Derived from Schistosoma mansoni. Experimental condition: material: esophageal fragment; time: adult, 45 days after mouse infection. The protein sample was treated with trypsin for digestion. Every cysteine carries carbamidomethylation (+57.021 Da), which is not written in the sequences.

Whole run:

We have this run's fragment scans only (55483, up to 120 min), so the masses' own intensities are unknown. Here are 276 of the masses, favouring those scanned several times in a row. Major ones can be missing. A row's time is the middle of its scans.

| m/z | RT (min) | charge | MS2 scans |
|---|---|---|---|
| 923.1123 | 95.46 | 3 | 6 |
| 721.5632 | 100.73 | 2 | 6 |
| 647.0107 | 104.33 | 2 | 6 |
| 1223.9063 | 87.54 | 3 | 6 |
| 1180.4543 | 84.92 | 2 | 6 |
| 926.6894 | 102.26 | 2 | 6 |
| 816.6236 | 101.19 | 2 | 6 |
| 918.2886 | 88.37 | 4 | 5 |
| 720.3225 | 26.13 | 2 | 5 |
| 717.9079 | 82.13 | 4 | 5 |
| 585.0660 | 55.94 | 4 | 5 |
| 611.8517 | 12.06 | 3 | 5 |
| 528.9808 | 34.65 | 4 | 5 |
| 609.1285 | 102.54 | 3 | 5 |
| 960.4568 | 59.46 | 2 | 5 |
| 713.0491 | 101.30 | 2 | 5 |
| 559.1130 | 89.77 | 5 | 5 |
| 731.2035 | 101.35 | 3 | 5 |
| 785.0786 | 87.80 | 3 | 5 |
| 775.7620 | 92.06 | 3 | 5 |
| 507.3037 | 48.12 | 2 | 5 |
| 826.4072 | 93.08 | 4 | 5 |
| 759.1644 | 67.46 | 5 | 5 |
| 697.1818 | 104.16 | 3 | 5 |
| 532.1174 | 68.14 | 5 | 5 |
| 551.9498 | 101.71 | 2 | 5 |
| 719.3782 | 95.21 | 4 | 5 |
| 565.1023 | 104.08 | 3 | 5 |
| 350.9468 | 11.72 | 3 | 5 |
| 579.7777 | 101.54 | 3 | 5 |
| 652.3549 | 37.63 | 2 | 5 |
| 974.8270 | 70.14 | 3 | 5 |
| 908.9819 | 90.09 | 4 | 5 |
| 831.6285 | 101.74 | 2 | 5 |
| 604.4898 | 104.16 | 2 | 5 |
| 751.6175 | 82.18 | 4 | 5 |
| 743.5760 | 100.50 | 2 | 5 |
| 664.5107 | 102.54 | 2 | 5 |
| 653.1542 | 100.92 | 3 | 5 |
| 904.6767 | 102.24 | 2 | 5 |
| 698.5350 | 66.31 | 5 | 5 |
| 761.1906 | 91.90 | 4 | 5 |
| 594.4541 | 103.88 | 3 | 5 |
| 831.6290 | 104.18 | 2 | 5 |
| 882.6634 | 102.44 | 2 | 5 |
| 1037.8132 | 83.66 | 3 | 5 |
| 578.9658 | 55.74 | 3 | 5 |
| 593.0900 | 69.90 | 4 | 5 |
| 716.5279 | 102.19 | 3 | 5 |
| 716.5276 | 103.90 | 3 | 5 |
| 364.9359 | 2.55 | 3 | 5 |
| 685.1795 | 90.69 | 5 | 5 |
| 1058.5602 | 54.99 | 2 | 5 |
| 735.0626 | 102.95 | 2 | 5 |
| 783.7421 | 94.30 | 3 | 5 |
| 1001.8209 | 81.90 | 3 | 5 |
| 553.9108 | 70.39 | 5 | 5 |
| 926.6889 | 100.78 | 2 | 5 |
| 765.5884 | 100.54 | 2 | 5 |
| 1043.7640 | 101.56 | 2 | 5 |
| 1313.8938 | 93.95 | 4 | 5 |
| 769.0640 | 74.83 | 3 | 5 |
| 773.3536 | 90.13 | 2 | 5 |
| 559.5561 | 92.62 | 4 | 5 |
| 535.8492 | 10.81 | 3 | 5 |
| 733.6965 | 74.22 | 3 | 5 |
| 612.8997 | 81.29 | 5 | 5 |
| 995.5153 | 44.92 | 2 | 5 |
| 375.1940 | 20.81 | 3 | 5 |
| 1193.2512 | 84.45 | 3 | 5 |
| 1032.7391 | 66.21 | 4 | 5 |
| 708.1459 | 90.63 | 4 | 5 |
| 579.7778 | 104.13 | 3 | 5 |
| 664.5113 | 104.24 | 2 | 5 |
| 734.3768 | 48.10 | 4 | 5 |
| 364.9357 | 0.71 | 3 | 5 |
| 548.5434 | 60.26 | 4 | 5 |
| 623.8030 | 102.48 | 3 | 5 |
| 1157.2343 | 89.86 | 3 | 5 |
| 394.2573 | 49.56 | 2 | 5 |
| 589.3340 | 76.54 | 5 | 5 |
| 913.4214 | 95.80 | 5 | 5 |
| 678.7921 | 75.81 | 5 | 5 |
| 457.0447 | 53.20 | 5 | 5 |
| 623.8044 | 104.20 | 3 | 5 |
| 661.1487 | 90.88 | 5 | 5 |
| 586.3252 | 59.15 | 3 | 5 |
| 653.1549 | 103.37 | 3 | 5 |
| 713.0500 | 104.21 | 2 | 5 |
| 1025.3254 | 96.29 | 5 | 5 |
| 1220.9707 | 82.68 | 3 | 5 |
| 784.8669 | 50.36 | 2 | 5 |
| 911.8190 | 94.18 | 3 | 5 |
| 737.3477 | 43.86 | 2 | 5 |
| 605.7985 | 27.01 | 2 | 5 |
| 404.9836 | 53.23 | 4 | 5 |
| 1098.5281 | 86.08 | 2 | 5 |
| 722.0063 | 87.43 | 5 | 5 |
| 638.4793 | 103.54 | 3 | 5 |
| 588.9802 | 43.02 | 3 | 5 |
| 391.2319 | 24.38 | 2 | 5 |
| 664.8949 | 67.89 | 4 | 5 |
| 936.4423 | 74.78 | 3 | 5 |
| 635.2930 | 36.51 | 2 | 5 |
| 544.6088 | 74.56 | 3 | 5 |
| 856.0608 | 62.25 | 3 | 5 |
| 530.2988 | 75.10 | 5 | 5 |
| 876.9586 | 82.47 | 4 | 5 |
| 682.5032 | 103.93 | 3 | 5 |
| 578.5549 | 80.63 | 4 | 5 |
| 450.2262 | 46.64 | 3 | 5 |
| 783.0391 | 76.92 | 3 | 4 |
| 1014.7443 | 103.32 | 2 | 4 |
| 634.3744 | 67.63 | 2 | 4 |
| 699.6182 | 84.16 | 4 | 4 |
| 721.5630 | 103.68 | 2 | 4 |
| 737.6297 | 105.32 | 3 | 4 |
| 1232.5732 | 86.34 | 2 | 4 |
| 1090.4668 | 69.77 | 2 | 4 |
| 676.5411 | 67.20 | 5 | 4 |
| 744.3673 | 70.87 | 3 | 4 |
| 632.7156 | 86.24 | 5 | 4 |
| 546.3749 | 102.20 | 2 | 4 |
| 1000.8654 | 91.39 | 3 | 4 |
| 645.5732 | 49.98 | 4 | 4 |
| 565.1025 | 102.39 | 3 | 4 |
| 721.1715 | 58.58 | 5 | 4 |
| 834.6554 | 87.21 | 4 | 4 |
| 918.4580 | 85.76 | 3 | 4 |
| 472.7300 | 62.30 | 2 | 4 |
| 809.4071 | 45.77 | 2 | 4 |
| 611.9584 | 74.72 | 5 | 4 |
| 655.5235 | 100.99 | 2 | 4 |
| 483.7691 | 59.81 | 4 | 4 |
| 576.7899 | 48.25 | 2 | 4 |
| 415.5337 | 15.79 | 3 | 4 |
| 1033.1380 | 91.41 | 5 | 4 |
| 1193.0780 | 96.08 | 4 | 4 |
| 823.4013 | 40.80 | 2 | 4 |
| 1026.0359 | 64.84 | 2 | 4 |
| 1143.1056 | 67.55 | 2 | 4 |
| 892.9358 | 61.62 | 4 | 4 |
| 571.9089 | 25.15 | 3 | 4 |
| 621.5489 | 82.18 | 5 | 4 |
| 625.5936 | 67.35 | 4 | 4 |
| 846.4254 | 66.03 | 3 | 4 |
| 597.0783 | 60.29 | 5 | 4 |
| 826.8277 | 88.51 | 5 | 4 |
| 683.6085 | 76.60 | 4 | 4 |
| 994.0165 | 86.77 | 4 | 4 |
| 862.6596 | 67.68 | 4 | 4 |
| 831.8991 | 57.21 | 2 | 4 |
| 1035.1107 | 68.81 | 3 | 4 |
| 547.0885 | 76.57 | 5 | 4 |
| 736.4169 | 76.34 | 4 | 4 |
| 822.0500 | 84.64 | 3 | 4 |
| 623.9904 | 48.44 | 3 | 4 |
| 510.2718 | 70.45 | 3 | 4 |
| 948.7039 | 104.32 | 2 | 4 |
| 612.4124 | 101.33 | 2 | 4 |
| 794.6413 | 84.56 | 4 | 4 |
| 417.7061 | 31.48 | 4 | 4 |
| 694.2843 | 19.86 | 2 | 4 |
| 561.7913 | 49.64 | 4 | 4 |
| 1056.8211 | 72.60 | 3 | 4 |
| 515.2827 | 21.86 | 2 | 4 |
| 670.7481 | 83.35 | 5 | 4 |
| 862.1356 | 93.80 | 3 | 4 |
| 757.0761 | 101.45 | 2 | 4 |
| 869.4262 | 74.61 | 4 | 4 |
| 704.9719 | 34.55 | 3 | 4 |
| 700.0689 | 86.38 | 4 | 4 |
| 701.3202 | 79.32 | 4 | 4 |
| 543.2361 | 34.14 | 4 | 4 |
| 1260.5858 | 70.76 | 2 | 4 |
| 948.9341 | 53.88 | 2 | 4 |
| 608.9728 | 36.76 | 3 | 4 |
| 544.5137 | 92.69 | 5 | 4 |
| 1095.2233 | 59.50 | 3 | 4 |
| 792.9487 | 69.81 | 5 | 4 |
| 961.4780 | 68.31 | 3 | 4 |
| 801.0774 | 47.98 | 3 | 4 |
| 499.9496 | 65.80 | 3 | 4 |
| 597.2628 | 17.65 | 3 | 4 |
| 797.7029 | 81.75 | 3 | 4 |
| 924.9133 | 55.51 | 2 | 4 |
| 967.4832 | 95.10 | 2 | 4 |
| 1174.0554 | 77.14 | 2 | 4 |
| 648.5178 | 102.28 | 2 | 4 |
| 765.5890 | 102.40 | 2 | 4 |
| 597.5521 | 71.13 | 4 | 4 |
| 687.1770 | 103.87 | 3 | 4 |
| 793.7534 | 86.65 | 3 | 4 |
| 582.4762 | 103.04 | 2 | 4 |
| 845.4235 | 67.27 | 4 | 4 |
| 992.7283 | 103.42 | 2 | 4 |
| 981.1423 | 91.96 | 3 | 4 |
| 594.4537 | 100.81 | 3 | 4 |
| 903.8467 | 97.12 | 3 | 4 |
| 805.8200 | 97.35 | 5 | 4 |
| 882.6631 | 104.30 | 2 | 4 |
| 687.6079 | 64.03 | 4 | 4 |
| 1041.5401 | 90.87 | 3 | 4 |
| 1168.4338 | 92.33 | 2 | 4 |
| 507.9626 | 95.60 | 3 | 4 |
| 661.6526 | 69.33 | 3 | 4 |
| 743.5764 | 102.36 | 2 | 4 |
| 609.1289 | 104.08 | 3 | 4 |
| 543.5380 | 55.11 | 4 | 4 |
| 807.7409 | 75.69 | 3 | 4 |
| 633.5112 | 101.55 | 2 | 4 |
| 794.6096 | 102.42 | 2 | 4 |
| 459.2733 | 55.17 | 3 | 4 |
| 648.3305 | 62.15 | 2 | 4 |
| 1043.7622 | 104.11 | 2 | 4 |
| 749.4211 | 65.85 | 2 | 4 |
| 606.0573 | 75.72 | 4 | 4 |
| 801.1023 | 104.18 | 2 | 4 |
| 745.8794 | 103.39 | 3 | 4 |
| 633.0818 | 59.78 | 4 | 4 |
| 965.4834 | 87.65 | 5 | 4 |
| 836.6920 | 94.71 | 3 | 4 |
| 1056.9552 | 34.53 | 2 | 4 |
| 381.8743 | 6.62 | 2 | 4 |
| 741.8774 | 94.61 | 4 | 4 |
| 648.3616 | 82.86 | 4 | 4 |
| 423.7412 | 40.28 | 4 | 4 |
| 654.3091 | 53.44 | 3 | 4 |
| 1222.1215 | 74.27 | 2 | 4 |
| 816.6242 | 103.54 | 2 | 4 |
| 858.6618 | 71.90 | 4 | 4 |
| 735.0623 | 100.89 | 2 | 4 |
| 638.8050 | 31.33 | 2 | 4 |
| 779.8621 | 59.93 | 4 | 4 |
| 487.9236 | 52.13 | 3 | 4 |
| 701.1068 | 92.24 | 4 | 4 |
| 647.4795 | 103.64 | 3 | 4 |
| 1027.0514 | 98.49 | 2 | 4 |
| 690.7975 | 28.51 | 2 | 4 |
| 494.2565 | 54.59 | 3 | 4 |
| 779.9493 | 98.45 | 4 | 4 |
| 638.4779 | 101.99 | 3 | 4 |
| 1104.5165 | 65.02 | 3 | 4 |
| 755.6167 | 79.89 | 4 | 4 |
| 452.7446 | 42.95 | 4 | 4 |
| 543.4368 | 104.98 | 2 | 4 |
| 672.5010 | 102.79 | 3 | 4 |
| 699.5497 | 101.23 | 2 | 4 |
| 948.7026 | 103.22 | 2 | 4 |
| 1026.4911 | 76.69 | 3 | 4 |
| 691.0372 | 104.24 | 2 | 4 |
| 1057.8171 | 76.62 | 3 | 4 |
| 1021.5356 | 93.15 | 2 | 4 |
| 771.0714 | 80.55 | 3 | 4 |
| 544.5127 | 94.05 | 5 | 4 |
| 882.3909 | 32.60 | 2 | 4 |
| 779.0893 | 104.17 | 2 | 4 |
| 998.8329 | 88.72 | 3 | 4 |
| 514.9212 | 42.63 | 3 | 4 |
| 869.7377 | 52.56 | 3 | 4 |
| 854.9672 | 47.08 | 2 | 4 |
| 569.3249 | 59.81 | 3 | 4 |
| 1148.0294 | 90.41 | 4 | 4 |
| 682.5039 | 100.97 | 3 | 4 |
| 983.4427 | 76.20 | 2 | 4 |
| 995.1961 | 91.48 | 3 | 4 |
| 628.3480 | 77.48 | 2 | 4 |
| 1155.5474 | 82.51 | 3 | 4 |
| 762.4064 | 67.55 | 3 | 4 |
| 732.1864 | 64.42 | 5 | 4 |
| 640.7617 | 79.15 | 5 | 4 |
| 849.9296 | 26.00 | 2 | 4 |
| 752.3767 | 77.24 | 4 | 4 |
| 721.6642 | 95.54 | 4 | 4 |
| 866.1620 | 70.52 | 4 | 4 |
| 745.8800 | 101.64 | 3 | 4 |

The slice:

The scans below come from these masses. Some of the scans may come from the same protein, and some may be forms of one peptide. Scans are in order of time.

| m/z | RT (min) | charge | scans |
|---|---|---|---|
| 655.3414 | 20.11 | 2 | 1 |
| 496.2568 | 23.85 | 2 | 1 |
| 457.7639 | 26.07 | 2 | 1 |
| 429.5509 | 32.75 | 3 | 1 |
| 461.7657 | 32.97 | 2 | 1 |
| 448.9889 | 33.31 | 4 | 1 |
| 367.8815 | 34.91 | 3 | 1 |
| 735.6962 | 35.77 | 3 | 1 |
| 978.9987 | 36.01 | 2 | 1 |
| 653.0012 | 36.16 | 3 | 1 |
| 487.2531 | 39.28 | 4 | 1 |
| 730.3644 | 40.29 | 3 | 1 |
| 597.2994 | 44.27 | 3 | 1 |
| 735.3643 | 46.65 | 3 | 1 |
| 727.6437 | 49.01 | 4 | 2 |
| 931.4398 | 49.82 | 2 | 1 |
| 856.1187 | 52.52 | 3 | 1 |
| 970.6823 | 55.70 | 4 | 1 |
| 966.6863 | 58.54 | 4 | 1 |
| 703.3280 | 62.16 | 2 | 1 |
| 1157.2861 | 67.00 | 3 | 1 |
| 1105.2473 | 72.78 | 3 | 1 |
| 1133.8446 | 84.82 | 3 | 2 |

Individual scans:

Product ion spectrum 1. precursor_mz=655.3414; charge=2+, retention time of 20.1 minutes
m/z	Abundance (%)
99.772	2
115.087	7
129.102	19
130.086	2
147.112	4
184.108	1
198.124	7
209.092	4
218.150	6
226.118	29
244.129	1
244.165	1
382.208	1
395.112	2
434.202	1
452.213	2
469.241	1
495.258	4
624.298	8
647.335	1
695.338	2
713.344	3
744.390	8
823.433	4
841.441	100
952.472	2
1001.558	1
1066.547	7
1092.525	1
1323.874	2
Best candidate: DKPQPPSNVEAK
Estimated confidence: 0.99
Not ruled out: -
What each peak is: y1-H2O at 129.102, y1-NH3 at 130.086, y1 at 147.112, y2 at 218.150, b2-H2O at 226.118, b2 at 244.129, b4-NH3 at 452.213, b4 at 469.241, int. PPSNV at 495.258, int. PPSNVE at 624.298, y6 at 647.335, y7 at 744.390, y8-H2O at 823.433, y8 at 841.441, y9-NH3 at 952.472, y10 at 1066.547, b10 at 1092.525

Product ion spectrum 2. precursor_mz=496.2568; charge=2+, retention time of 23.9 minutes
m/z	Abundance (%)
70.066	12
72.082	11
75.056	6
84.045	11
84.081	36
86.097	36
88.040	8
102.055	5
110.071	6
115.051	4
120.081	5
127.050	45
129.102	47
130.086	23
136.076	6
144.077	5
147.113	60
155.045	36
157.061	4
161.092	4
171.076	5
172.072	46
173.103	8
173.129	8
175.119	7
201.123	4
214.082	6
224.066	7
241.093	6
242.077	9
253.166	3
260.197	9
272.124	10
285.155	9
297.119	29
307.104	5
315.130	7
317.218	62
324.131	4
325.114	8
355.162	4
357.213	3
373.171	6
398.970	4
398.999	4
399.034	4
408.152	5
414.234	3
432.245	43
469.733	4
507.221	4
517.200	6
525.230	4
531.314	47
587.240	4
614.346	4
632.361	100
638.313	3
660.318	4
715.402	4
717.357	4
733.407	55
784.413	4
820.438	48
Best candidate: GNSTTVDGLK
Estimated confidence: 0.99
Not ruled out: -
What each peak is: imm V at 72.082, imm K-NH3 at 84.081, imm L/I at 86.097, imm D at 88.040, y1-H2O at 129.102, y1-NH3 at 130.086, a2 at 144.077, y1 at 147.113, b2-NH3 at 155.045, b2 at 172.072, int. TV-CO at 173.129, int. TV at 201.123, b3-H2O at 241.093, b3-NH3 at 242.077, y2 at 260.197, int. VDG at 272.124, y3 at 317.218, int. TVDG at 373.171, y4-H2O at 414.234, y4 at 432.245, y5 at 531.314, y6-H2O at 614.346, y6 at 632.361, y7-H2O at 715.402, y7 at 733.407, y8 at 820.438

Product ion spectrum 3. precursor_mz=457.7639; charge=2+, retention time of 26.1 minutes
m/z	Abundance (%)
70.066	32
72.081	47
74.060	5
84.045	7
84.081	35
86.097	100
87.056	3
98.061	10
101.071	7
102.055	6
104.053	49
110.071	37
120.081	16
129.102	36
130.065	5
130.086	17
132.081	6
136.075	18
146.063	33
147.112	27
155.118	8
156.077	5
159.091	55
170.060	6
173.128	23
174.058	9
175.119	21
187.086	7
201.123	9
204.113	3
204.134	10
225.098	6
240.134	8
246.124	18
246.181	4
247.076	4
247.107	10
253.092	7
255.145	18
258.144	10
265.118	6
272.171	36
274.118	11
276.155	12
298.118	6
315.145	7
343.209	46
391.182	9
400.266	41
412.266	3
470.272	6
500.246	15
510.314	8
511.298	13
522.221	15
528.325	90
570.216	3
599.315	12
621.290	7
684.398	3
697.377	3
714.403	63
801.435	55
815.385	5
Best candidate: LSWQKPR
Estimated confidence: 0.99
Not ruled out: -
What each peak is: imm P at 70.066, imm Q-NH3 at 84.045, imm K-NH3 at 84.081, imm L/I at 86.097, imm Q at 101.071, imm W at 159.091, a2 at 173.128, y1 at 175.119, b2 at 201.123, int. SW-CO at 246.124, y2-NH3 at 255.145, y2 at 272.171, int. SW at 274.118, int. WQ at 315.145, y3 at 400.266, y4-H2O at 510.314, y4-NH3 at 511.298, y4 at 528.325, y5-NH3 at 697.377, y5 at 714.403, y6 at 801.435

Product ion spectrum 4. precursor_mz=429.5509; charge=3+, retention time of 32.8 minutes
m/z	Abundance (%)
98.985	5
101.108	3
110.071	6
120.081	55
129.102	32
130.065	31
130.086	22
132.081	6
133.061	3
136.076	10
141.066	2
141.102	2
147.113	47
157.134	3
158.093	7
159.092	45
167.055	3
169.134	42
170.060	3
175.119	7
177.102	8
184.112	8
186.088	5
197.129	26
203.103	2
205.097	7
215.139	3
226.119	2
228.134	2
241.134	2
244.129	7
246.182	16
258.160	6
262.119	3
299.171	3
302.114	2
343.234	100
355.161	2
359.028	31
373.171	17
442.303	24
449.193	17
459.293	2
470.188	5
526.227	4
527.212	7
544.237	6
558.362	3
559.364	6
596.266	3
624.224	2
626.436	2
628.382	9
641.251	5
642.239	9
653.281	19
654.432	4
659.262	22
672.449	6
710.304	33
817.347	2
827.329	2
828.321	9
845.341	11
Best candidate: KDENGDWVPVK
Estimated confidence: 0.99
Not ruled out: -
What each peak is: a1 at 101.108, y1-H2O at 129.102, y1-NH3 at 130.086, y1 at 147.113, imm W at 159.092, int. VP-CO at 169.134, int. VP at 197.129, b2-H2O at 226.119, b2 at 244.129, y2 at 246.182, int. DW at 302.114, y3 at 343.234, b3-H2O at 355.161, b3 at 373.171, y4 at 442.303, b4-NH3 at 470.188, b5-H2O at 526.227, b5-NH3 at 527.212, b5 at 544.237, y5 at 628.382, b6-H2O at 641.251, b6-NH3 at 642.239, b6 at 659.262, a7 at 817.347, b7-H2O at 827.329, b7-NH3 at 828.321, b7 at 845.341

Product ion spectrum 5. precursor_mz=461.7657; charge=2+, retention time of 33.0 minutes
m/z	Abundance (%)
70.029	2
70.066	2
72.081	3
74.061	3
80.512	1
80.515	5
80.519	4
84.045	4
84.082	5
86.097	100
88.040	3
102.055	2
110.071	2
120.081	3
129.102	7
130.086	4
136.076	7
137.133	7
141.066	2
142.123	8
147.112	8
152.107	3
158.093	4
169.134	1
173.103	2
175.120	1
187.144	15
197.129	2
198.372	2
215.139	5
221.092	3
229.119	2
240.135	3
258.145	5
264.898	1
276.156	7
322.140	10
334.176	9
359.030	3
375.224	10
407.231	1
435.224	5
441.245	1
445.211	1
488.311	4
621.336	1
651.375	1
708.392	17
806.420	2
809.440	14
Best candidate: ITGYLVEK
Estimated confidence: 0.50
Not ruled out: ITGYIVEK [0.50]
What each peak is (top candidate): imm V at 72.081, imm T at 74.061, imm E-H2O at 84.045, imm K-NH3 at 84.082, imm L/I at 86.097, imm E at 102.055, y1-H2O at 129.102, y1-NH3 at 130.086, imm Y at 136.076, y1 at 147.112, a2 at 187.144, b2-H2O at 197.129, b2 at 215.139, int. GY at 221.092, int. VE at 229.119, y2-H2O at 258.145, y2 at 276.156, int. TGY at 322.140, int. GYL at 334.176, y3 at 375.224, a4 at 407.231, b4 at 435.224, y4 at 488.311, y5 at 651.375, y6 at 708.392, y7 at 809.440

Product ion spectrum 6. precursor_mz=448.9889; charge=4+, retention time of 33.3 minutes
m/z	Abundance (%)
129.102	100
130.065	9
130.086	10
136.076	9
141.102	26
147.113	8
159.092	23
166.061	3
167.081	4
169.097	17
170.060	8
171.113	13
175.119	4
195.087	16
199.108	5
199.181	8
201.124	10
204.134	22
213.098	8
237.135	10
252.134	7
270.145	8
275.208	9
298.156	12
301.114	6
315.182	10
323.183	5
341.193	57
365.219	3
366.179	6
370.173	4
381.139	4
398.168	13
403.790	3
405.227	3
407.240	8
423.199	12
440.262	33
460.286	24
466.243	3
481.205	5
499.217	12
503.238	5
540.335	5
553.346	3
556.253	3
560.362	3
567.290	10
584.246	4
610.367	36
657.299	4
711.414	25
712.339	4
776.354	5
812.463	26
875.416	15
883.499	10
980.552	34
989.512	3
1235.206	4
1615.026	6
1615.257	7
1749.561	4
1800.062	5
Best candidate: TPNGEWKPATTGLVHGK
Estimated confidence: 0.99
Not ruled out: -
What each peak is: y1-H2O at 129.102, y1-NH3 at 130.086, int. PA-CO at 141.102, y1 at 147.113, imm W at 159.092, int. PA at 169.097, a2 at 171.113, int. HG at 195.087, b2 at 199.108, y2 at 204.134, int. VH at 237.135, int. PAT-H2O at 252.134, int. PAT at 270.145, int. NGE at 301.114, int. WK at 315.182, y3-H2O at 323.183, y3 at 341.193, b4 at 370.173, int. PNGE at 398.168, int. GLVH at 407.240, y4 at 440.262, b5-H2O at 481.205, b5 at 499.217, y5 at 553.346, int. PNGEW at 584.246, y6 at 610.367, y7 at 711.414, int. PNGEWK at 712.339, y8 at 812.463, y9 at 883.499, y10 at 980.552

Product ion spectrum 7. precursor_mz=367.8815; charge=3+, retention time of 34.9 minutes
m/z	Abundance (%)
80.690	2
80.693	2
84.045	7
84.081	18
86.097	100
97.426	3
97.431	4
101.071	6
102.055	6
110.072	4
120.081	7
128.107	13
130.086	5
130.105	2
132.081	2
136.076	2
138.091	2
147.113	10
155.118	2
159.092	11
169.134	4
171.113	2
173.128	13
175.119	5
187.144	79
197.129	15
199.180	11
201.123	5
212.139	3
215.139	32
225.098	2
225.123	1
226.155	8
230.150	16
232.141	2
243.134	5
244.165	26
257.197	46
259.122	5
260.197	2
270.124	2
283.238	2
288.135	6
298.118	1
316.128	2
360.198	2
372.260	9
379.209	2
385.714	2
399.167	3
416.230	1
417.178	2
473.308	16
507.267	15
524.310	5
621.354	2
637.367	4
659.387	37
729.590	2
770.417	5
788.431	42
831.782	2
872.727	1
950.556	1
Best candidate: VTLEWTKPK
Estimated confidence: 0.99
Not ruled out: -
What each peak is: imm E-H2O at 84.045, imm K-NH3 at 84.081, imm L/I at 86.097, imm E at 102.055, y1-NH3 at 130.086, y1 at 147.113, imm W at 159.092, a2 at 173.128, int. TL-CO at 187.144, int. TL-H2O at 197.129, b2 at 201.123, int. TK-H2O at 212.139, int. TL at 215.139, int. LE-H2O at 225.123, y2-H2O at 226.155, int. TK at 230.150, int. LE at 243.134, y2 at 244.165, int. WT-H2O at 270.124, int. WT at 288.135, int. EW-H2O at 298.118, int. EW at 316.128, y3 at 372.260, y6-H2O++ at 385.714, int. EWT-H2O at 399.167, int. WTK at 416.230, int. EWT at 417.178, y4 at 473.308, y5 at 659.387, y6-H2O at 770.417, y6 at 788.431

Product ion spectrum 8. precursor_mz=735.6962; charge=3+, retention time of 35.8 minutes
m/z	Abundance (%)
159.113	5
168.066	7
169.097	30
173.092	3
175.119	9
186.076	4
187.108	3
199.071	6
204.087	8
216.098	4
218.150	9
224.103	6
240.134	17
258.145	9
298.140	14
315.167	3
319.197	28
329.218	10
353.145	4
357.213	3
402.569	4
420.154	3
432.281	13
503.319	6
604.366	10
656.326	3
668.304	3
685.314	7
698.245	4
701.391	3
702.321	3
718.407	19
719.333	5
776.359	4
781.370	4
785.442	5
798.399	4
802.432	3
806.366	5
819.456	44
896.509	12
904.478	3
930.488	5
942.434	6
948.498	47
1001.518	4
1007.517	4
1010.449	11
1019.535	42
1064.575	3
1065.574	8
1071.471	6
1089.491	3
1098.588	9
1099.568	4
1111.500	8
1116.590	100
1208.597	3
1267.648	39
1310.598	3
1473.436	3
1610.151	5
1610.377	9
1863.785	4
Best candidate: VSAVNTM(ox)GPSEPAETNTAITAK
Estimated confidence: 0.99
Not ruled out: -
What each peak is: a2 at 159.113, b2-H2O at 169.097, int. TA at 173.092, b2 at 187.108, int. NT at 216.098, y2 at 218.150, b3-H2O at 240.134, b3 at 258.145, int. EPA at 298.140, int. VNT at 315.167, y3 at 319.197, a4 at 329.218, b4 at 357.213, int. NTM(ox)G at 420.154, y4 at 432.281, y5 at 503.319, y6 at 604.366, y7 at 718.407, b7 at 719.333, b8 at 776.359, y8-NH3 at 802.432, y8 at 819.456, y9-H2O at 930.488, b10-H2O at 942.434, y9 at 948.498, y10-H2O at 1001.518, y10 at 1019.535, b11-H2O at 1071.471, b11 at 1089.491, y11-H2O at 1098.588, y11-NH3 at 1099.568, y11 at 1116.590

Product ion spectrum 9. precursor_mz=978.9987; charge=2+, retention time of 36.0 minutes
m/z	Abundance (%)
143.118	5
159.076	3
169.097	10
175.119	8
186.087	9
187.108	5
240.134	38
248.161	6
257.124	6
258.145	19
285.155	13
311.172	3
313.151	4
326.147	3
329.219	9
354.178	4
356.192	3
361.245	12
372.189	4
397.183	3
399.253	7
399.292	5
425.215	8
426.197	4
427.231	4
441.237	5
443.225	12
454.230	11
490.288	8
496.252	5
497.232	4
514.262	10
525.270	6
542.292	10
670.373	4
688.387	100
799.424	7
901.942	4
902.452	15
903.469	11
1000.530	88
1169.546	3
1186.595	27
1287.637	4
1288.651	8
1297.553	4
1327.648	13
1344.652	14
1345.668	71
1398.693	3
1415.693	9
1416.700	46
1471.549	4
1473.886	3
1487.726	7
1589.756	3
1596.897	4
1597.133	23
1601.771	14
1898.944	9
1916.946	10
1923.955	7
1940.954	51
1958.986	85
Best candidate: VSAVNAAGTGEPSQPTELTK
Estimated confidence: 0.99
Not ruled out: -
What each peak is: int. SA at 159.076, b2-H2O at 169.097, int. NA at 186.087, b2 at 187.108, b3-H2O at 240.134, y2 at 248.161, int. NAA at 257.124, b3 at 258.145, int. AVN at 285.155, int. PSQ at 313.151, int. AVNA at 356.192, y3 at 361.245, int. SAVN at 372.189, int. PTEL at 441.237, b5-NH3 at 454.230, y4 at 490.288, b6-NH3 at 525.270, b6 at 542.292, y6-H2O at 670.373, y6 at 688.387, y7-NH3 at 799.424, y8 at 903.469, y9 at 1000.530, y11 at 1186.595, y12 at 1287.637, y13-NH3 at 1327.648, y13 at 1344.652, y14-NH3 at 1398.693, y14 at 1415.693

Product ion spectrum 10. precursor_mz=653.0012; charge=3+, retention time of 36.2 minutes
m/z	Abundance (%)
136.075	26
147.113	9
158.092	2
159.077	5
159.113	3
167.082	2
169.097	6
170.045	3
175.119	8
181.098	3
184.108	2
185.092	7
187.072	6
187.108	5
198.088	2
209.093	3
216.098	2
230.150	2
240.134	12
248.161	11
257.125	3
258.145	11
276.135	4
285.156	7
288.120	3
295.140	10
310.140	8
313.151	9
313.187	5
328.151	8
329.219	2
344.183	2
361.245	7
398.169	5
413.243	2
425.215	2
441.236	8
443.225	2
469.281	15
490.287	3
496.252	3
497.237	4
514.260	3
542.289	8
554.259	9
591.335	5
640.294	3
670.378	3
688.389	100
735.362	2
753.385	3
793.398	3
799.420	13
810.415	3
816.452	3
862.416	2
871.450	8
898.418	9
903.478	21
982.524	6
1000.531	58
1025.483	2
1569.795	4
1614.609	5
Same neutral mass as scan 9, in a different charge state and at about the same time. Shared peaks include scan 9's b3, b6, y2, y3, y4, y6, y8 and y9.
Best candidate: VSAVNAAGTGEPSQPTELTK
Estimated confidence: 0.99
Not ruled out: -
What each peak is: y1 at 147.113, int. SA at 159.077, a2 at 159.113, int. PS-H2O at 167.082, b2-H2O at 169.097, int. PS at 185.092, int. GE at 187.072, b2 at 187.108, int. SQ-H2O at 198.088, int. SQ at 216.098, a3 at 230.150, b3-H2O at 240.134, y2 at 248.161, int. NAA at 257.125, b3 at 258.145, int. AVN at 285.156, int. TGE at 288.120, int. PSQ-H2O at 295.140, int. PTE-H2O at 310.140, int. PSQ at 313.151, int. PTE at 328.151, int. TEL at 344.183, y3 at 361.245, int. PTEL at 441.236, y4 at 490.287, b6 at 542.289, y5 at 591.335, int. PSQPTE at 640.294, y6-H2O at 670.378, y6 at 688.389, y15-NH3++ at 735.362, b9-H2O at 753.385, y7-NH3 at 799.420, b10-H2O at 810.415, y7 at 816.452, y8 at 903.478, y9-H2O at 982.524, y9 at 1000.531

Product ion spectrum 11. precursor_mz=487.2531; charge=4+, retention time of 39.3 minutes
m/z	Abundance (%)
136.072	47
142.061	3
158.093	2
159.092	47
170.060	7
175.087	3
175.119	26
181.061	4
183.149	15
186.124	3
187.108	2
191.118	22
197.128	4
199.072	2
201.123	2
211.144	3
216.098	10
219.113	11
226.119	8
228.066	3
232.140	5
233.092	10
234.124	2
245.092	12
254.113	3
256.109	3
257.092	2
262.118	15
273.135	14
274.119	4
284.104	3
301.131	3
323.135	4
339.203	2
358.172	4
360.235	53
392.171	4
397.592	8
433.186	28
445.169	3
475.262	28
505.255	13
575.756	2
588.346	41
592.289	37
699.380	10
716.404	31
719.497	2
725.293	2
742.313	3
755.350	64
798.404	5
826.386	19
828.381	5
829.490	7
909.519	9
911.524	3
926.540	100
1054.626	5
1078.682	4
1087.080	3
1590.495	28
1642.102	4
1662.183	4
Best candidate: FNWSQNDKPIQIDGKR
Estimated confidence: 0.99
Not ruled out: -
What each peak is: y1-NH3 at 158.093, y4+++ at 159.092, y1 at 175.119, int. PI-CO at 183.149, int. GK at 186.124, int. PI at 211.144, int. SQ at 216.098, a2 at 234.124, b2-NH3 at 245.092, int. WS-H2O at 256.109, b2 at 262.118, int. NW-CO at 273.135, int. WS at 274.119, int. NW at 301.131, int. PIQ at 339.203, int. NDK at 358.172, y3 at 360.235, int. SQND at 445.169, y4 at 475.262, y5 at 588.346, y6-NH3 at 699.380, y6 at 716.404, y7 at 829.490, y8-NH3 at 909.519, y8 at 926.540, y9 at 1054.626
Likely also present: FAYSICGR, charge 2, m/z 487.23; its peaks: b2 at 219.113, y2 at 232.140, y3 at 392.171, y4 at 505.255, y5 at 592.289, y6 at 755.350, y7 at 826.386

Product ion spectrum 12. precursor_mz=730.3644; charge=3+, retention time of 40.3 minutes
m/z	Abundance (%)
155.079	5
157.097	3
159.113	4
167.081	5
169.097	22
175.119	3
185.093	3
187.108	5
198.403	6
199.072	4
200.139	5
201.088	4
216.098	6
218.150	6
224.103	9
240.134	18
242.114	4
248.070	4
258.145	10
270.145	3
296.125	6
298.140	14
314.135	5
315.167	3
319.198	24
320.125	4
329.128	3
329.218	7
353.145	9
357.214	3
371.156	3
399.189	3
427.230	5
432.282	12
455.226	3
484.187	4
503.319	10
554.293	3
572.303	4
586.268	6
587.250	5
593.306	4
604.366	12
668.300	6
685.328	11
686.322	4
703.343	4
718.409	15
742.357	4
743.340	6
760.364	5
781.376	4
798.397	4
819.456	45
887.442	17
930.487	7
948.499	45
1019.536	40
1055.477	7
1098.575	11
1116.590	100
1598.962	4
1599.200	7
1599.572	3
Against scan 8, the neutral mass is about 16.00 Da lighter. The peaks in common include scan 8's y4, y5, y6, y7, y8, y9, y10 and y11. Moved by the same mass: scan 8's b7 to 703.343, b8 to 760.364.
Best candidate: VSAVNTMGPSEPAETNTAITAK
Estimated confidence: 0.99
Not ruled out: -
What each peak is: int. PS-CO at 157.097, a2 at 159.113, int. PS-H2O at 167.081, b2-H2O at 169.097, int. PS at 185.093, b2 at 187.108, y2-H2O at 200.139, int. AE at 201.088, int. NT at 216.098, y2 at 218.150, int. GPS-H2O at 224.103, b3-H2O at 240.134, int. GPS at 242.114, b3 at 258.145, int. PSE-H2O at 296.125, int. EPA at 298.140, int. PSE at 314.135, int. VNT at 315.167, y3 at 319.198, a4 at 329.218, b4 at 357.214, int. GPSE at 371.156, int. PAET at 399.189, y4 at 432.282, y5 at 503.319, b6-H2O at 554.293, b6 at 572.303, y6 at 604.366, b7-H2O at 685.328, b7-NH3 at 686.322, b7 at 703.343, y7 at 718.409, b8-H2O at 742.357, b8-NH3 at 743.340, b8 at 760.364, y8 at 819.456, y9-H2O at 930.487, y9 at 948.499, y10 at 1019.536, b11-H2O at 1055.477, y11-H2O at 1098.575, y11 at 1116.590

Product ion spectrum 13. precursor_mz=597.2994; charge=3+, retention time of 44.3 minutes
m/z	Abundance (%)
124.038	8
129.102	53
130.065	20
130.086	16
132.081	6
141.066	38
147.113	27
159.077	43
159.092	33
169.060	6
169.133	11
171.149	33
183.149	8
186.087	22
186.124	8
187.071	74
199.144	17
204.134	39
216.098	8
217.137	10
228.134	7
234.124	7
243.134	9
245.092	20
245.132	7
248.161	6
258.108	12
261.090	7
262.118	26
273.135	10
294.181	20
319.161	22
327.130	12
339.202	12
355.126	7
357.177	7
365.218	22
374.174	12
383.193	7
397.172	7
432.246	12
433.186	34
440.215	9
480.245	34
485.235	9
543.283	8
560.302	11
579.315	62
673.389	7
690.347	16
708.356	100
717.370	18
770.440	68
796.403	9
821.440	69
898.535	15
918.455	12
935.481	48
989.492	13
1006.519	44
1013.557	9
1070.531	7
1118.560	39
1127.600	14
Against scan 11, the neutral mass is about 156.11 Da lighter. Shared peaks include scan 11's b2. Moved by the same mass: scan 11's y3 to 204.134 (y2 here), y4 to 319.161 (y3 here), y5 to 432.246 (y4 here), y6 to 560.302 (y5 here), y7 to 673.389 (y6 here).
Best candidate: FNWSQNDKPIQIDGK
Estimated confidence: 0.99
Not ruled out: -
What each peak is: y1-H2O at 129.102, y1-NH3 at 130.086, y1 at 147.113, imm W at 159.092, y2-H2O at 186.124, y2 at 204.134, a2 at 234.124, b2-NH3 at 245.092, b2 at 262.118, y3 at 319.161, int. PIQ at 339.202, int. QID at 357.177, y4 at 432.246, y5-NH3 at 543.283, y5 at 560.302, y6 at 673.389, y7 at 770.440, y8 at 898.535, y9 at 1013.557, y10 at 1127.600

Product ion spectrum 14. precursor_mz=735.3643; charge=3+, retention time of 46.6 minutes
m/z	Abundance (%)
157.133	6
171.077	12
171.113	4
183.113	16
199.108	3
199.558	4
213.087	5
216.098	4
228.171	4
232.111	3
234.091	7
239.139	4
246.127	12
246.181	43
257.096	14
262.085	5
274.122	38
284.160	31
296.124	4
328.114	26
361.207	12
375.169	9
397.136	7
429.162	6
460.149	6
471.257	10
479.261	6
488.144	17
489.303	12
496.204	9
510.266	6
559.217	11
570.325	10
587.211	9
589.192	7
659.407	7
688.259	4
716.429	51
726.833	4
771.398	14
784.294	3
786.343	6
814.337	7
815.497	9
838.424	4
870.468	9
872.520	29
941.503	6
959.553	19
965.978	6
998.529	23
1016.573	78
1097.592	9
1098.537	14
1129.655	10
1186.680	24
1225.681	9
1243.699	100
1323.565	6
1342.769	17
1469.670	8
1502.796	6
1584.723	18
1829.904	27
Best candidate: ICTPDDCVGGLGSGVGGLKDVK
Estimated confidence: 0.99
Not ruled out: -
What each peak is: int. GL at 171.113, int. TP at 199.108, int. PD at 213.087, y2-H2O at 228.171, int. CT-CO at 234.091, a2 at 246.127, y2 at 246.181, int. CT at 262.085, b2 at 274.122, int. PDD at 328.114, y3 at 361.207, b3 at 375.169, int. TPDD at 429.162, int. PDDC at 488.144, y4 at 489.303, int. PDDCV at 587.211, y6 at 659.407, y7 at 716.429, y8 at 815.497, y9 at 872.520, y10 at 959.553, y20++ at 965.978, y11 at 1016.573, y12 at 1129.655, y13 at 1186.680, y14-H2O at 1225.681, y14 at 1243.699, y15 at 1342.769, y16 at 1502.796, y19 at 1829.904

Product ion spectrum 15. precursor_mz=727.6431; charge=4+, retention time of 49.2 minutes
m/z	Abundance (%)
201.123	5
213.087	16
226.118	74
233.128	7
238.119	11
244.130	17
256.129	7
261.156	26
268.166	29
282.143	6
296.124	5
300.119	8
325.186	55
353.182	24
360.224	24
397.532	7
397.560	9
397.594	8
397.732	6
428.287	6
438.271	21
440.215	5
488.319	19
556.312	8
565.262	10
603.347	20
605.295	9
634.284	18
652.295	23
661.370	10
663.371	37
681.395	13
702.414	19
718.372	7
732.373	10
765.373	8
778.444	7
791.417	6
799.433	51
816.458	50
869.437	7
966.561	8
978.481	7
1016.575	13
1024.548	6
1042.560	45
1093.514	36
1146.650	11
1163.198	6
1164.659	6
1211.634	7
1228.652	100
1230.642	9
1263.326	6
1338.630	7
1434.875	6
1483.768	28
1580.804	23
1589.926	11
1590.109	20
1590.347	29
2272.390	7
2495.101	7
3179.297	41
Best candidate: ATLPQVIKDPTYPPSAPDSINVDKVNK
Estimated confidence: 0.90
Not ruled out: -
What each peak is: int. PSA-H2O at 238.119, y2-NH3 at 244.130, int. PSA at 256.129, y2 at 261.156, b3-H2O at 268.166, int. PPS at 282.143, int. PDS at 300.119, int. PQV at 325.186, int. PPSA at 353.182, y3 at 360.224, int. LPQV at 438.271, y4 at 488.319, int. PPSAPD at 565.262, y5 at 603.347, int. PQVIKD at 681.395, y6 at 702.414, y7-NH3 at 799.433, y7 at 816.458, b9 at 966.561, y9 at 1016.575, b11-H2O at 1146.650, b11 at 1164.659, y11-NH3 at 1211.634, y11 at 1228.652, y14 at 1483.768

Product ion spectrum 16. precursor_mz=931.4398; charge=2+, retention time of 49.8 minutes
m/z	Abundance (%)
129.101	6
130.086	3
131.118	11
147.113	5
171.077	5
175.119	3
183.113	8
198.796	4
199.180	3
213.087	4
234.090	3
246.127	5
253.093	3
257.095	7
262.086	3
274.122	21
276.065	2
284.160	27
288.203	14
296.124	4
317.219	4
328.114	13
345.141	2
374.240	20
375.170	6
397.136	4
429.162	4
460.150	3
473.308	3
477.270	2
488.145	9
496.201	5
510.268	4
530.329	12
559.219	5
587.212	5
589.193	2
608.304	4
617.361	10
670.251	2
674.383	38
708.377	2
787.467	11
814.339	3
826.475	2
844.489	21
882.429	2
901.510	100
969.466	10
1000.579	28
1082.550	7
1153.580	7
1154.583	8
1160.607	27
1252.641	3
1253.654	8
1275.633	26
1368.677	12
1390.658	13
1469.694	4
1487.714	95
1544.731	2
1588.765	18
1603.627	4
Compared with scan 14, the neutral mass is about 342.21 Da lighter. Shared peaks include that scan's b2 and b3. Shifted by that mass: scan 14's y10 to 617.361 (y7 here), y11 to 674.383 (y8 here), y12 to 787.467 (y9 here), y13 to 844.489 (y10 here), y14 to 901.510 (y11 here).
Best candidate: ICTPDDCVGGLGSGVGGLK
Estimated confidence: 0.99
Not ruled out: -
What each peak is: y1-H2O at 129.101, y1-NH3 at 130.086, y1 at 147.113, int. PD at 213.087, int. CT-CO at 234.090, a2 at 246.127, int. CT at 262.086, b2 at 274.122, int. DC at 276.065, y3 at 317.219, int. PDD at 328.114, y4 at 374.240, b3 at 375.170, int. TPDD at 429.162, y5 at 473.308, int. PDDC at 488.145, y6 at 530.329, int. PDDCV at 587.212, y7 at 617.361, y8 at 674.383, y9 at 787.467, y10-H2O at 826.475, y10 at 844.489, y11 at 901.510, y12 at 1000.579, y13 at 1160.607, y14 at 1275.633, y15 at 1390.658, y16-H2O at 1469.694, y16 at 1487.714, y17 at 1588.765

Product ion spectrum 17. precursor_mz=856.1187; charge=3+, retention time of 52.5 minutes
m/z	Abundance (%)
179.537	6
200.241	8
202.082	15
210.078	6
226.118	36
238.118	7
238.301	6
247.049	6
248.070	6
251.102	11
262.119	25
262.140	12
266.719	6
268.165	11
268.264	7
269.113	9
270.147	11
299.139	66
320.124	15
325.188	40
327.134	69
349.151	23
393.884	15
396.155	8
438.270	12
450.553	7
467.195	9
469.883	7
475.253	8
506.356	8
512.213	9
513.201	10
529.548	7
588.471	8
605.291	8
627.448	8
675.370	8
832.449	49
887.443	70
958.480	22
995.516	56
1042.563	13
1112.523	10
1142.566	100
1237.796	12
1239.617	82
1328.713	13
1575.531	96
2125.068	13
Compared with scan 15, this peptide measures about 341.21 Da lighter. Moved by the same mass: that scan's y5 to 262.140 (y2 here), y7 to 475.253 (y4 here), y9 to 675.370 (y6 here), y11 to 887.443 (y8 here), y14 to 1142.566 (y11 here).
Best candidate: ATLPQVIKDPTYPPSAPDSINVDK
Estimated confidence: 0.90
Not ruled out: -
What each peak is: y2 at 262.140, b3-H2O at 268.165, int. PQV at 325.188, int. LPQV at 438.270, y4 at 475.253, y6 at 675.370, y8 at 887.443, y9 at 958.480, y11 at 1142.566, y12 at 1239.617

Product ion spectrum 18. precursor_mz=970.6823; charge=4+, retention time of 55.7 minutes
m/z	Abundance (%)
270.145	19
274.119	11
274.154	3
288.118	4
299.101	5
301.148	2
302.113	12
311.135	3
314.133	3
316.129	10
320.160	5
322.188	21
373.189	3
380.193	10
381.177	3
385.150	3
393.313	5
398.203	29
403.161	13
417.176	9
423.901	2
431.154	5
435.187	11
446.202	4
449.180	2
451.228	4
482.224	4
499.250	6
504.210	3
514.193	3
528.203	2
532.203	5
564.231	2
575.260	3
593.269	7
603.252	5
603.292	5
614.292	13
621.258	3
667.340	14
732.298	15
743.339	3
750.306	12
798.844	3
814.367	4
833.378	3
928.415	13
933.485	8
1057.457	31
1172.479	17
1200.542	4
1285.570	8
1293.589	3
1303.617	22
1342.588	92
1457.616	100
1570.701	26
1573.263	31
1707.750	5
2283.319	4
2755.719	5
Best candidate: FATDWEPATPDGKPVM(ox)NNNAHIDGLDENAEYEFR
Estimated confidence: 0.99
Not ruled out: -
What each peak is: int. PAT at 270.145, int. DW-CO at 274.119, int. ATD at 288.118, int. DGK at 301.148, int. DW at 302.113, int. TPD at 314.133, int. WE at 316.129, b3 at 320.160, y2 at 322.188, int. TDW-H2O at 385.150, int. PDGK at 398.203, int. TDW at 403.161, b4-H2O at 417.176, int. DWE at 431.154, b4 at 435.187, y3 at 451.228, int. PATPD at 482.224, int. TDWE at 532.203, a5 at 593.269, b5-H2O at 603.252, y4 at 614.292, b5 at 621.258, b6-H2O at 732.298, y5 at 743.339, b6 at 750.306, y6 at 814.367, y7 at 928.415, y8 at 1057.457, y9 at 1172.479, y10 at 1285.570, y11 at 1342.588, y12 at 1457.616, y13 at 1570.701, y14 at 1707.750

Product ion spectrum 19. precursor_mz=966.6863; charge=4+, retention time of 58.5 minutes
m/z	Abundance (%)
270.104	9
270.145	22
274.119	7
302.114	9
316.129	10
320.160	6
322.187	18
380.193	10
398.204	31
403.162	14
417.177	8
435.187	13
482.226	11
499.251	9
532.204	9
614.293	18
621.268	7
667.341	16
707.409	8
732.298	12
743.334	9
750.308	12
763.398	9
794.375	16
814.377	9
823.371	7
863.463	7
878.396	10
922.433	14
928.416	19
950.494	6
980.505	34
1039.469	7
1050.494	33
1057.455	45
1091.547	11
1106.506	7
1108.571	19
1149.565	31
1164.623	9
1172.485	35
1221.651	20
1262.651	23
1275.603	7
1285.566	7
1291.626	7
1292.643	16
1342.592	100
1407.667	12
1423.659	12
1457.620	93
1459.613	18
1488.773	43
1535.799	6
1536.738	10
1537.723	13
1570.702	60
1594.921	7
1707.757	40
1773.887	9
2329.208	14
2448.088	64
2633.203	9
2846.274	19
Against scan 18, the neutral mass is about 15.98 Da lighter. The peaks in common include scan 18's y7, y8, y9, y10, y11, y12, y13 and y14.
Best candidate: FATDWEPATPDGKPVMNNNAHIDGLDENAEYEFR
Estimated confidence: 0.99
Not ruled out: -
What each peak is: int. PAT at 270.145, int. DW-CO at 274.119, int. DW at 302.114, int. WE at 316.129, b3 at 320.160, y2 at 322.187, int. PDGK at 398.204, int. TDW at 403.162, b4-H2O at 417.177, b4 at 435.187, int. PATPD at 482.226, int. TDWE at 532.204, y4 at 614.293, b5 at 621.268, b6-H2O at 732.298, y5 at 743.334, b6 at 750.308, y6 at 814.377, y7 at 928.416, y8 at 1057.455, y9 at 1172.485, y10 at 1285.566, y11 at 1342.592, y12 at 1457.620, y13 at 1570.702, y14 at 1707.757, y21 at 2448.088, y23 at 2633.203
Likely also present: AGQVESNHVQVLCNPSASVITHSNLLQGSEGYNLIK, charge 4, m/z 966.74; its peaks: y6 at 707.409, b8 at 823.371, b9 at 922.433, y9 at 980.505, b10 at 1050.494, b11 at 1149.565, y11 at 1221.651, b12 at 1262.651, y14 at 1535.799

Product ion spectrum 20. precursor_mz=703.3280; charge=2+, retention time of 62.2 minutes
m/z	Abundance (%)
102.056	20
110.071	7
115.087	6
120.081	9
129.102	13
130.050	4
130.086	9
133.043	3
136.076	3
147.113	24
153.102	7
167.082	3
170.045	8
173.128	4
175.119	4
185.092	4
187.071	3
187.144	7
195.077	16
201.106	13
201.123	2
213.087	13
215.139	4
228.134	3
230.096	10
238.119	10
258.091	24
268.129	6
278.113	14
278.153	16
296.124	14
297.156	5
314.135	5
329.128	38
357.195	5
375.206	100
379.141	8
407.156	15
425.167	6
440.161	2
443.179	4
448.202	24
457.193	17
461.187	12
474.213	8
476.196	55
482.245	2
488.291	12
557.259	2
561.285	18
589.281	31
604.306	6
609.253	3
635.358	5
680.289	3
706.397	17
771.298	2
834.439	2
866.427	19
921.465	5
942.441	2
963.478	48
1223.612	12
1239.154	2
Best candidate: (pyro)-QTTEPCAFIPMK
Estimated confidence: 0.99
Not ruled out: -
What each peak is: imm E at 102.056, imm F at 120.081, y1-H2O at 129.102, y1-NH3 at 130.086, imm C(cam) at 133.043, y1 at 147.113, a2 at 185.092, b2-H2O at 195.077, b2 at 213.087, int. PC-CO at 230.096, int. PC at 258.091, y2 at 278.153, b3-H2O at 296.124, b3 at 314.135, int. PCA at 329.128, y3-H2O at 357.195, y3 at 375.206, int. CAF at 379.141, b4-H2O at 425.167, b4 at 443.179, int. PCAF at 476.196, y8++ at 482.245, y4 at 488.291, int. PCAFI at 589.281, y5 at 635.358, y6 at 706.397, b7 at 771.298, y7 at 866.427, y8 at 963.478

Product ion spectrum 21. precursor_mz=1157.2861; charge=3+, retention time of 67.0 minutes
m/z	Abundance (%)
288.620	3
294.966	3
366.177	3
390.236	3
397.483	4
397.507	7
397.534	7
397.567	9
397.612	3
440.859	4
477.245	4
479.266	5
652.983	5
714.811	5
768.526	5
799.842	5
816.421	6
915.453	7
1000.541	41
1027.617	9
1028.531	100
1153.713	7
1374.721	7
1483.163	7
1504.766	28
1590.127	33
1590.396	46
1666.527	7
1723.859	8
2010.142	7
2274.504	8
Best candidate: RITETNEALPPPANPGPGGLLEMSPGGTVILSVGK
Estimated confidence: 0.60
Not ruled out: anything else [0.40]
What each peak is: int. NPGP at 366.177, y4 at 390.236, int. PPPAN at 477.245, b8 at 915.453, a9 at 1000.541, y11 at 1027.617, b9 at 1028.531, y14 at 1374.721, b14 at 1504.766

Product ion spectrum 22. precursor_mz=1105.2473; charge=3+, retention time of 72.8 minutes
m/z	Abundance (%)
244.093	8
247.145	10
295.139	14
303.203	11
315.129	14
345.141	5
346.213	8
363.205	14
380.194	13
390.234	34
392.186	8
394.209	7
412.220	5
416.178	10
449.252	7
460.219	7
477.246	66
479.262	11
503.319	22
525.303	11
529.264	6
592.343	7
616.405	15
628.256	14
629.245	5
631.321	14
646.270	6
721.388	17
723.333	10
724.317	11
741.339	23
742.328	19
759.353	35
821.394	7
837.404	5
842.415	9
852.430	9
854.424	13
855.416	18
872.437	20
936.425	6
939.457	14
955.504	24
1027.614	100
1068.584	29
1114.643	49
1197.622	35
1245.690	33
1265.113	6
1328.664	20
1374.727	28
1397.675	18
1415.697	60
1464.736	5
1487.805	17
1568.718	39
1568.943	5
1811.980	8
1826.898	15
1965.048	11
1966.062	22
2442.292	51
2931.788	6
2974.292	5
Best candidate: ITETNEALPPPANPGPGGLLEMSPGGTVILSVGK
Estimated confidence: 0.90
Not ruled out: -
What each peak is: int. NE at 244.093, y3 at 303.203, int. NEA at 315.129, int. ETN at 345.141, int. PPPA at 363.205, int. PPAN at 380.194, y4 at 390.234, int. PGGTV at 412.220, int. TNEA at 416.178, int. PPPAN at 477.246, int. PGPGGL at 479.262, y5 at 503.319, int. PGGTVI at 525.303, y6 at 616.405, b7-H2O at 741.339, b7-NH3 at 742.328, b7 at 759.353, b8-H2O at 854.424, b8-NH3 at 855.416, b8 at 872.437, y11 at 1027.614, y12 at 1114.643, y13 at 1245.690, y14 at 1374.727, y15 at 1487.805, y19 at 1811.980, y21 at 1966.062, y26 at 2442.292

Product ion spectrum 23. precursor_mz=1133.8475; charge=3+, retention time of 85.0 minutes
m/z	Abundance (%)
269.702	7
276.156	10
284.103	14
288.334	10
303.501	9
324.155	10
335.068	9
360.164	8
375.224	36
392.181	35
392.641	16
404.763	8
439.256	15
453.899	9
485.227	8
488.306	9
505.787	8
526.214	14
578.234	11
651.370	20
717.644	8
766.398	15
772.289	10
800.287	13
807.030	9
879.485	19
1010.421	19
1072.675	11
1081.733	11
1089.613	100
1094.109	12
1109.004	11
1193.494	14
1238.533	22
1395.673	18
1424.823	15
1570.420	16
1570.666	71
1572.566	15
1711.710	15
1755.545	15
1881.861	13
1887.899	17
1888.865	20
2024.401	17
Best candidate: DIYADCCVLTWNPPESDGGCPIIDYIVEK
Estimated confidence: 0.90
Not ruled out: -
What each peak is: y2 at 276.156, int. PPE at 324.155, y3 at 375.224, b3 at 392.181, int. PIID at 439.256, y4 at 488.306, int. PPESD at 526.214, y5 at 651.370, y6 at 766.398, y7 at 879.485, y9 at 1089.613, b10-H2O at 1193.494

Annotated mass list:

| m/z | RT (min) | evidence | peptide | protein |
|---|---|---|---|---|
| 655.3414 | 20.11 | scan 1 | DKPQPPSNVEAK | non-specific serine/threonine protein kinase (A0A5K4ELN3) |
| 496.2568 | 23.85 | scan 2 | GNSTTVDGLK | non-specific serine/threonine protein kinase (A0A5K4ELN3) |
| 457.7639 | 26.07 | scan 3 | LSWQKPR | non-specific serine/threonine protein kinase (A0A5K4ELN3) |
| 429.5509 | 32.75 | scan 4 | KDENGDWVPVK | non-specific serine/threonine protein kinase (A0A5K4ELN3) |
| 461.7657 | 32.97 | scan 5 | ITGYLVEK (I or L uncertain) | non-specific serine/threonine protein kinase (A0A5K4ELN3) |
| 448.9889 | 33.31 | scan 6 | TPNGEWKPATTGLVHGK | non-specific serine/threonine protein kinase (A0A5K4ELN3) |
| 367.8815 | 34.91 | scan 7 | VTLEWTKPK | non-specific serine/threonine protein kinase (A0A5K4ELN3) |
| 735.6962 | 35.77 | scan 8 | VSAVNTM(ox)GPSEPAETNTAITAK | non-specific serine/threonine protein kinase (A0A5K4ELN3) |
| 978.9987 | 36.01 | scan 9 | VSAVNAAGTGEPSQPTELTK | non-specific serine/threonine protein kinase (A0A5K4ELN3) |
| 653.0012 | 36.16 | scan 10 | VSAVNAAGTGEPSQPTELTK | non-specific serine/threonine protein kinase (A0A5K4ELN3) |
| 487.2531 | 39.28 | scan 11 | FNWSQNDKPIQIDGKR | non-specific serine/threonine protein kinase (A0A5K4ELN3) |
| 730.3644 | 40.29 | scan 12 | VSAVNTMGPSEPAETNTAITAK | non-specific serine/threonine protein kinase (A0A5K4ELN3) |
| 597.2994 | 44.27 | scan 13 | FNWSQNDKPIQIDGK | non-specific serine/threonine protein kinase (A0A5K4ELN3) |
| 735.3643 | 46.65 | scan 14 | ICTPDDCVGGLGSGVGGLKDVK | non-specific serine/threonine protein kinase (A0A5K4ELN3) |
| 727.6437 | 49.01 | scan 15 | ATLPQVIKDPTYPPSAPDSINVDKVNK | non-specific serine/threonine protein kinase (A0A5K4ELN3) |
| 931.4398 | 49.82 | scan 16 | ICTPDDCVGGLGSGVGGLK | non-specific serine/threonine protein kinase (A0A5K4ELN3) |
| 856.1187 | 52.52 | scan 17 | ATLPQVIKDPTYPPSAPDSINVDK | non-specific serine/threonine protein kinase (A0A5K4ELN3) |
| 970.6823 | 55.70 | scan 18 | FATDWEPATPDGKPVM(ox)NNNAHIDGLDENAEYEFR | non-specific serine/threonine protein kinase (A0A5K4ELN3) |
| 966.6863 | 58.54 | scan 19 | FATDWEPATPDGKPVMNNNAHIDGLDENAEYEFR | non-specific serine/threonine protein kinase (A0A5K4ELN3) |
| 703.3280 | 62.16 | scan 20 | (pyro)-QTTEPCAFIPMK | non-specific serine/threonine protein kinase (A0A5K4ELN3) |
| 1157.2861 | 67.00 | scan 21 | RITETNEALPPPANPGPGGLLEMSPGGTVILSVGK (uncertain) | non-specific serine/threonine protein kinase (A0A5K4ELN3), if the peptide is right |
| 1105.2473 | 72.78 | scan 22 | ITETNEALPPPANPGPGGLLEMSPGGTVILSVGK | non-specific serine/threonine protein kinase (A0A5K4ELN3) |
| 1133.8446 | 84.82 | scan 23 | DIYADCCVLTWNPPESDGGCPIIDYIVEK | non-specific serine/threonine protein kinase (A0A5K4ELN3) |

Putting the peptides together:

- Scans 1, 2, 3, 4, 5, 6, 7, 8, 9, 10, 11, 12, 13, 14, 15, 16, 17, 18, 19, 20, 22 and 23: 19 peptides of non-specific serine/threonine protein kinase (A0A5K4ELN3). These scans cover residues 2481-2489, 2521-2530, 2597-2604, 2608-2661, 2667-2707, 2742-2763, 2809-2825, 2856-2882, 2887-2893, 2908-2930, 2968-2989 and 3010-3059 of its 6393 residues. Scan 21 may belong here too.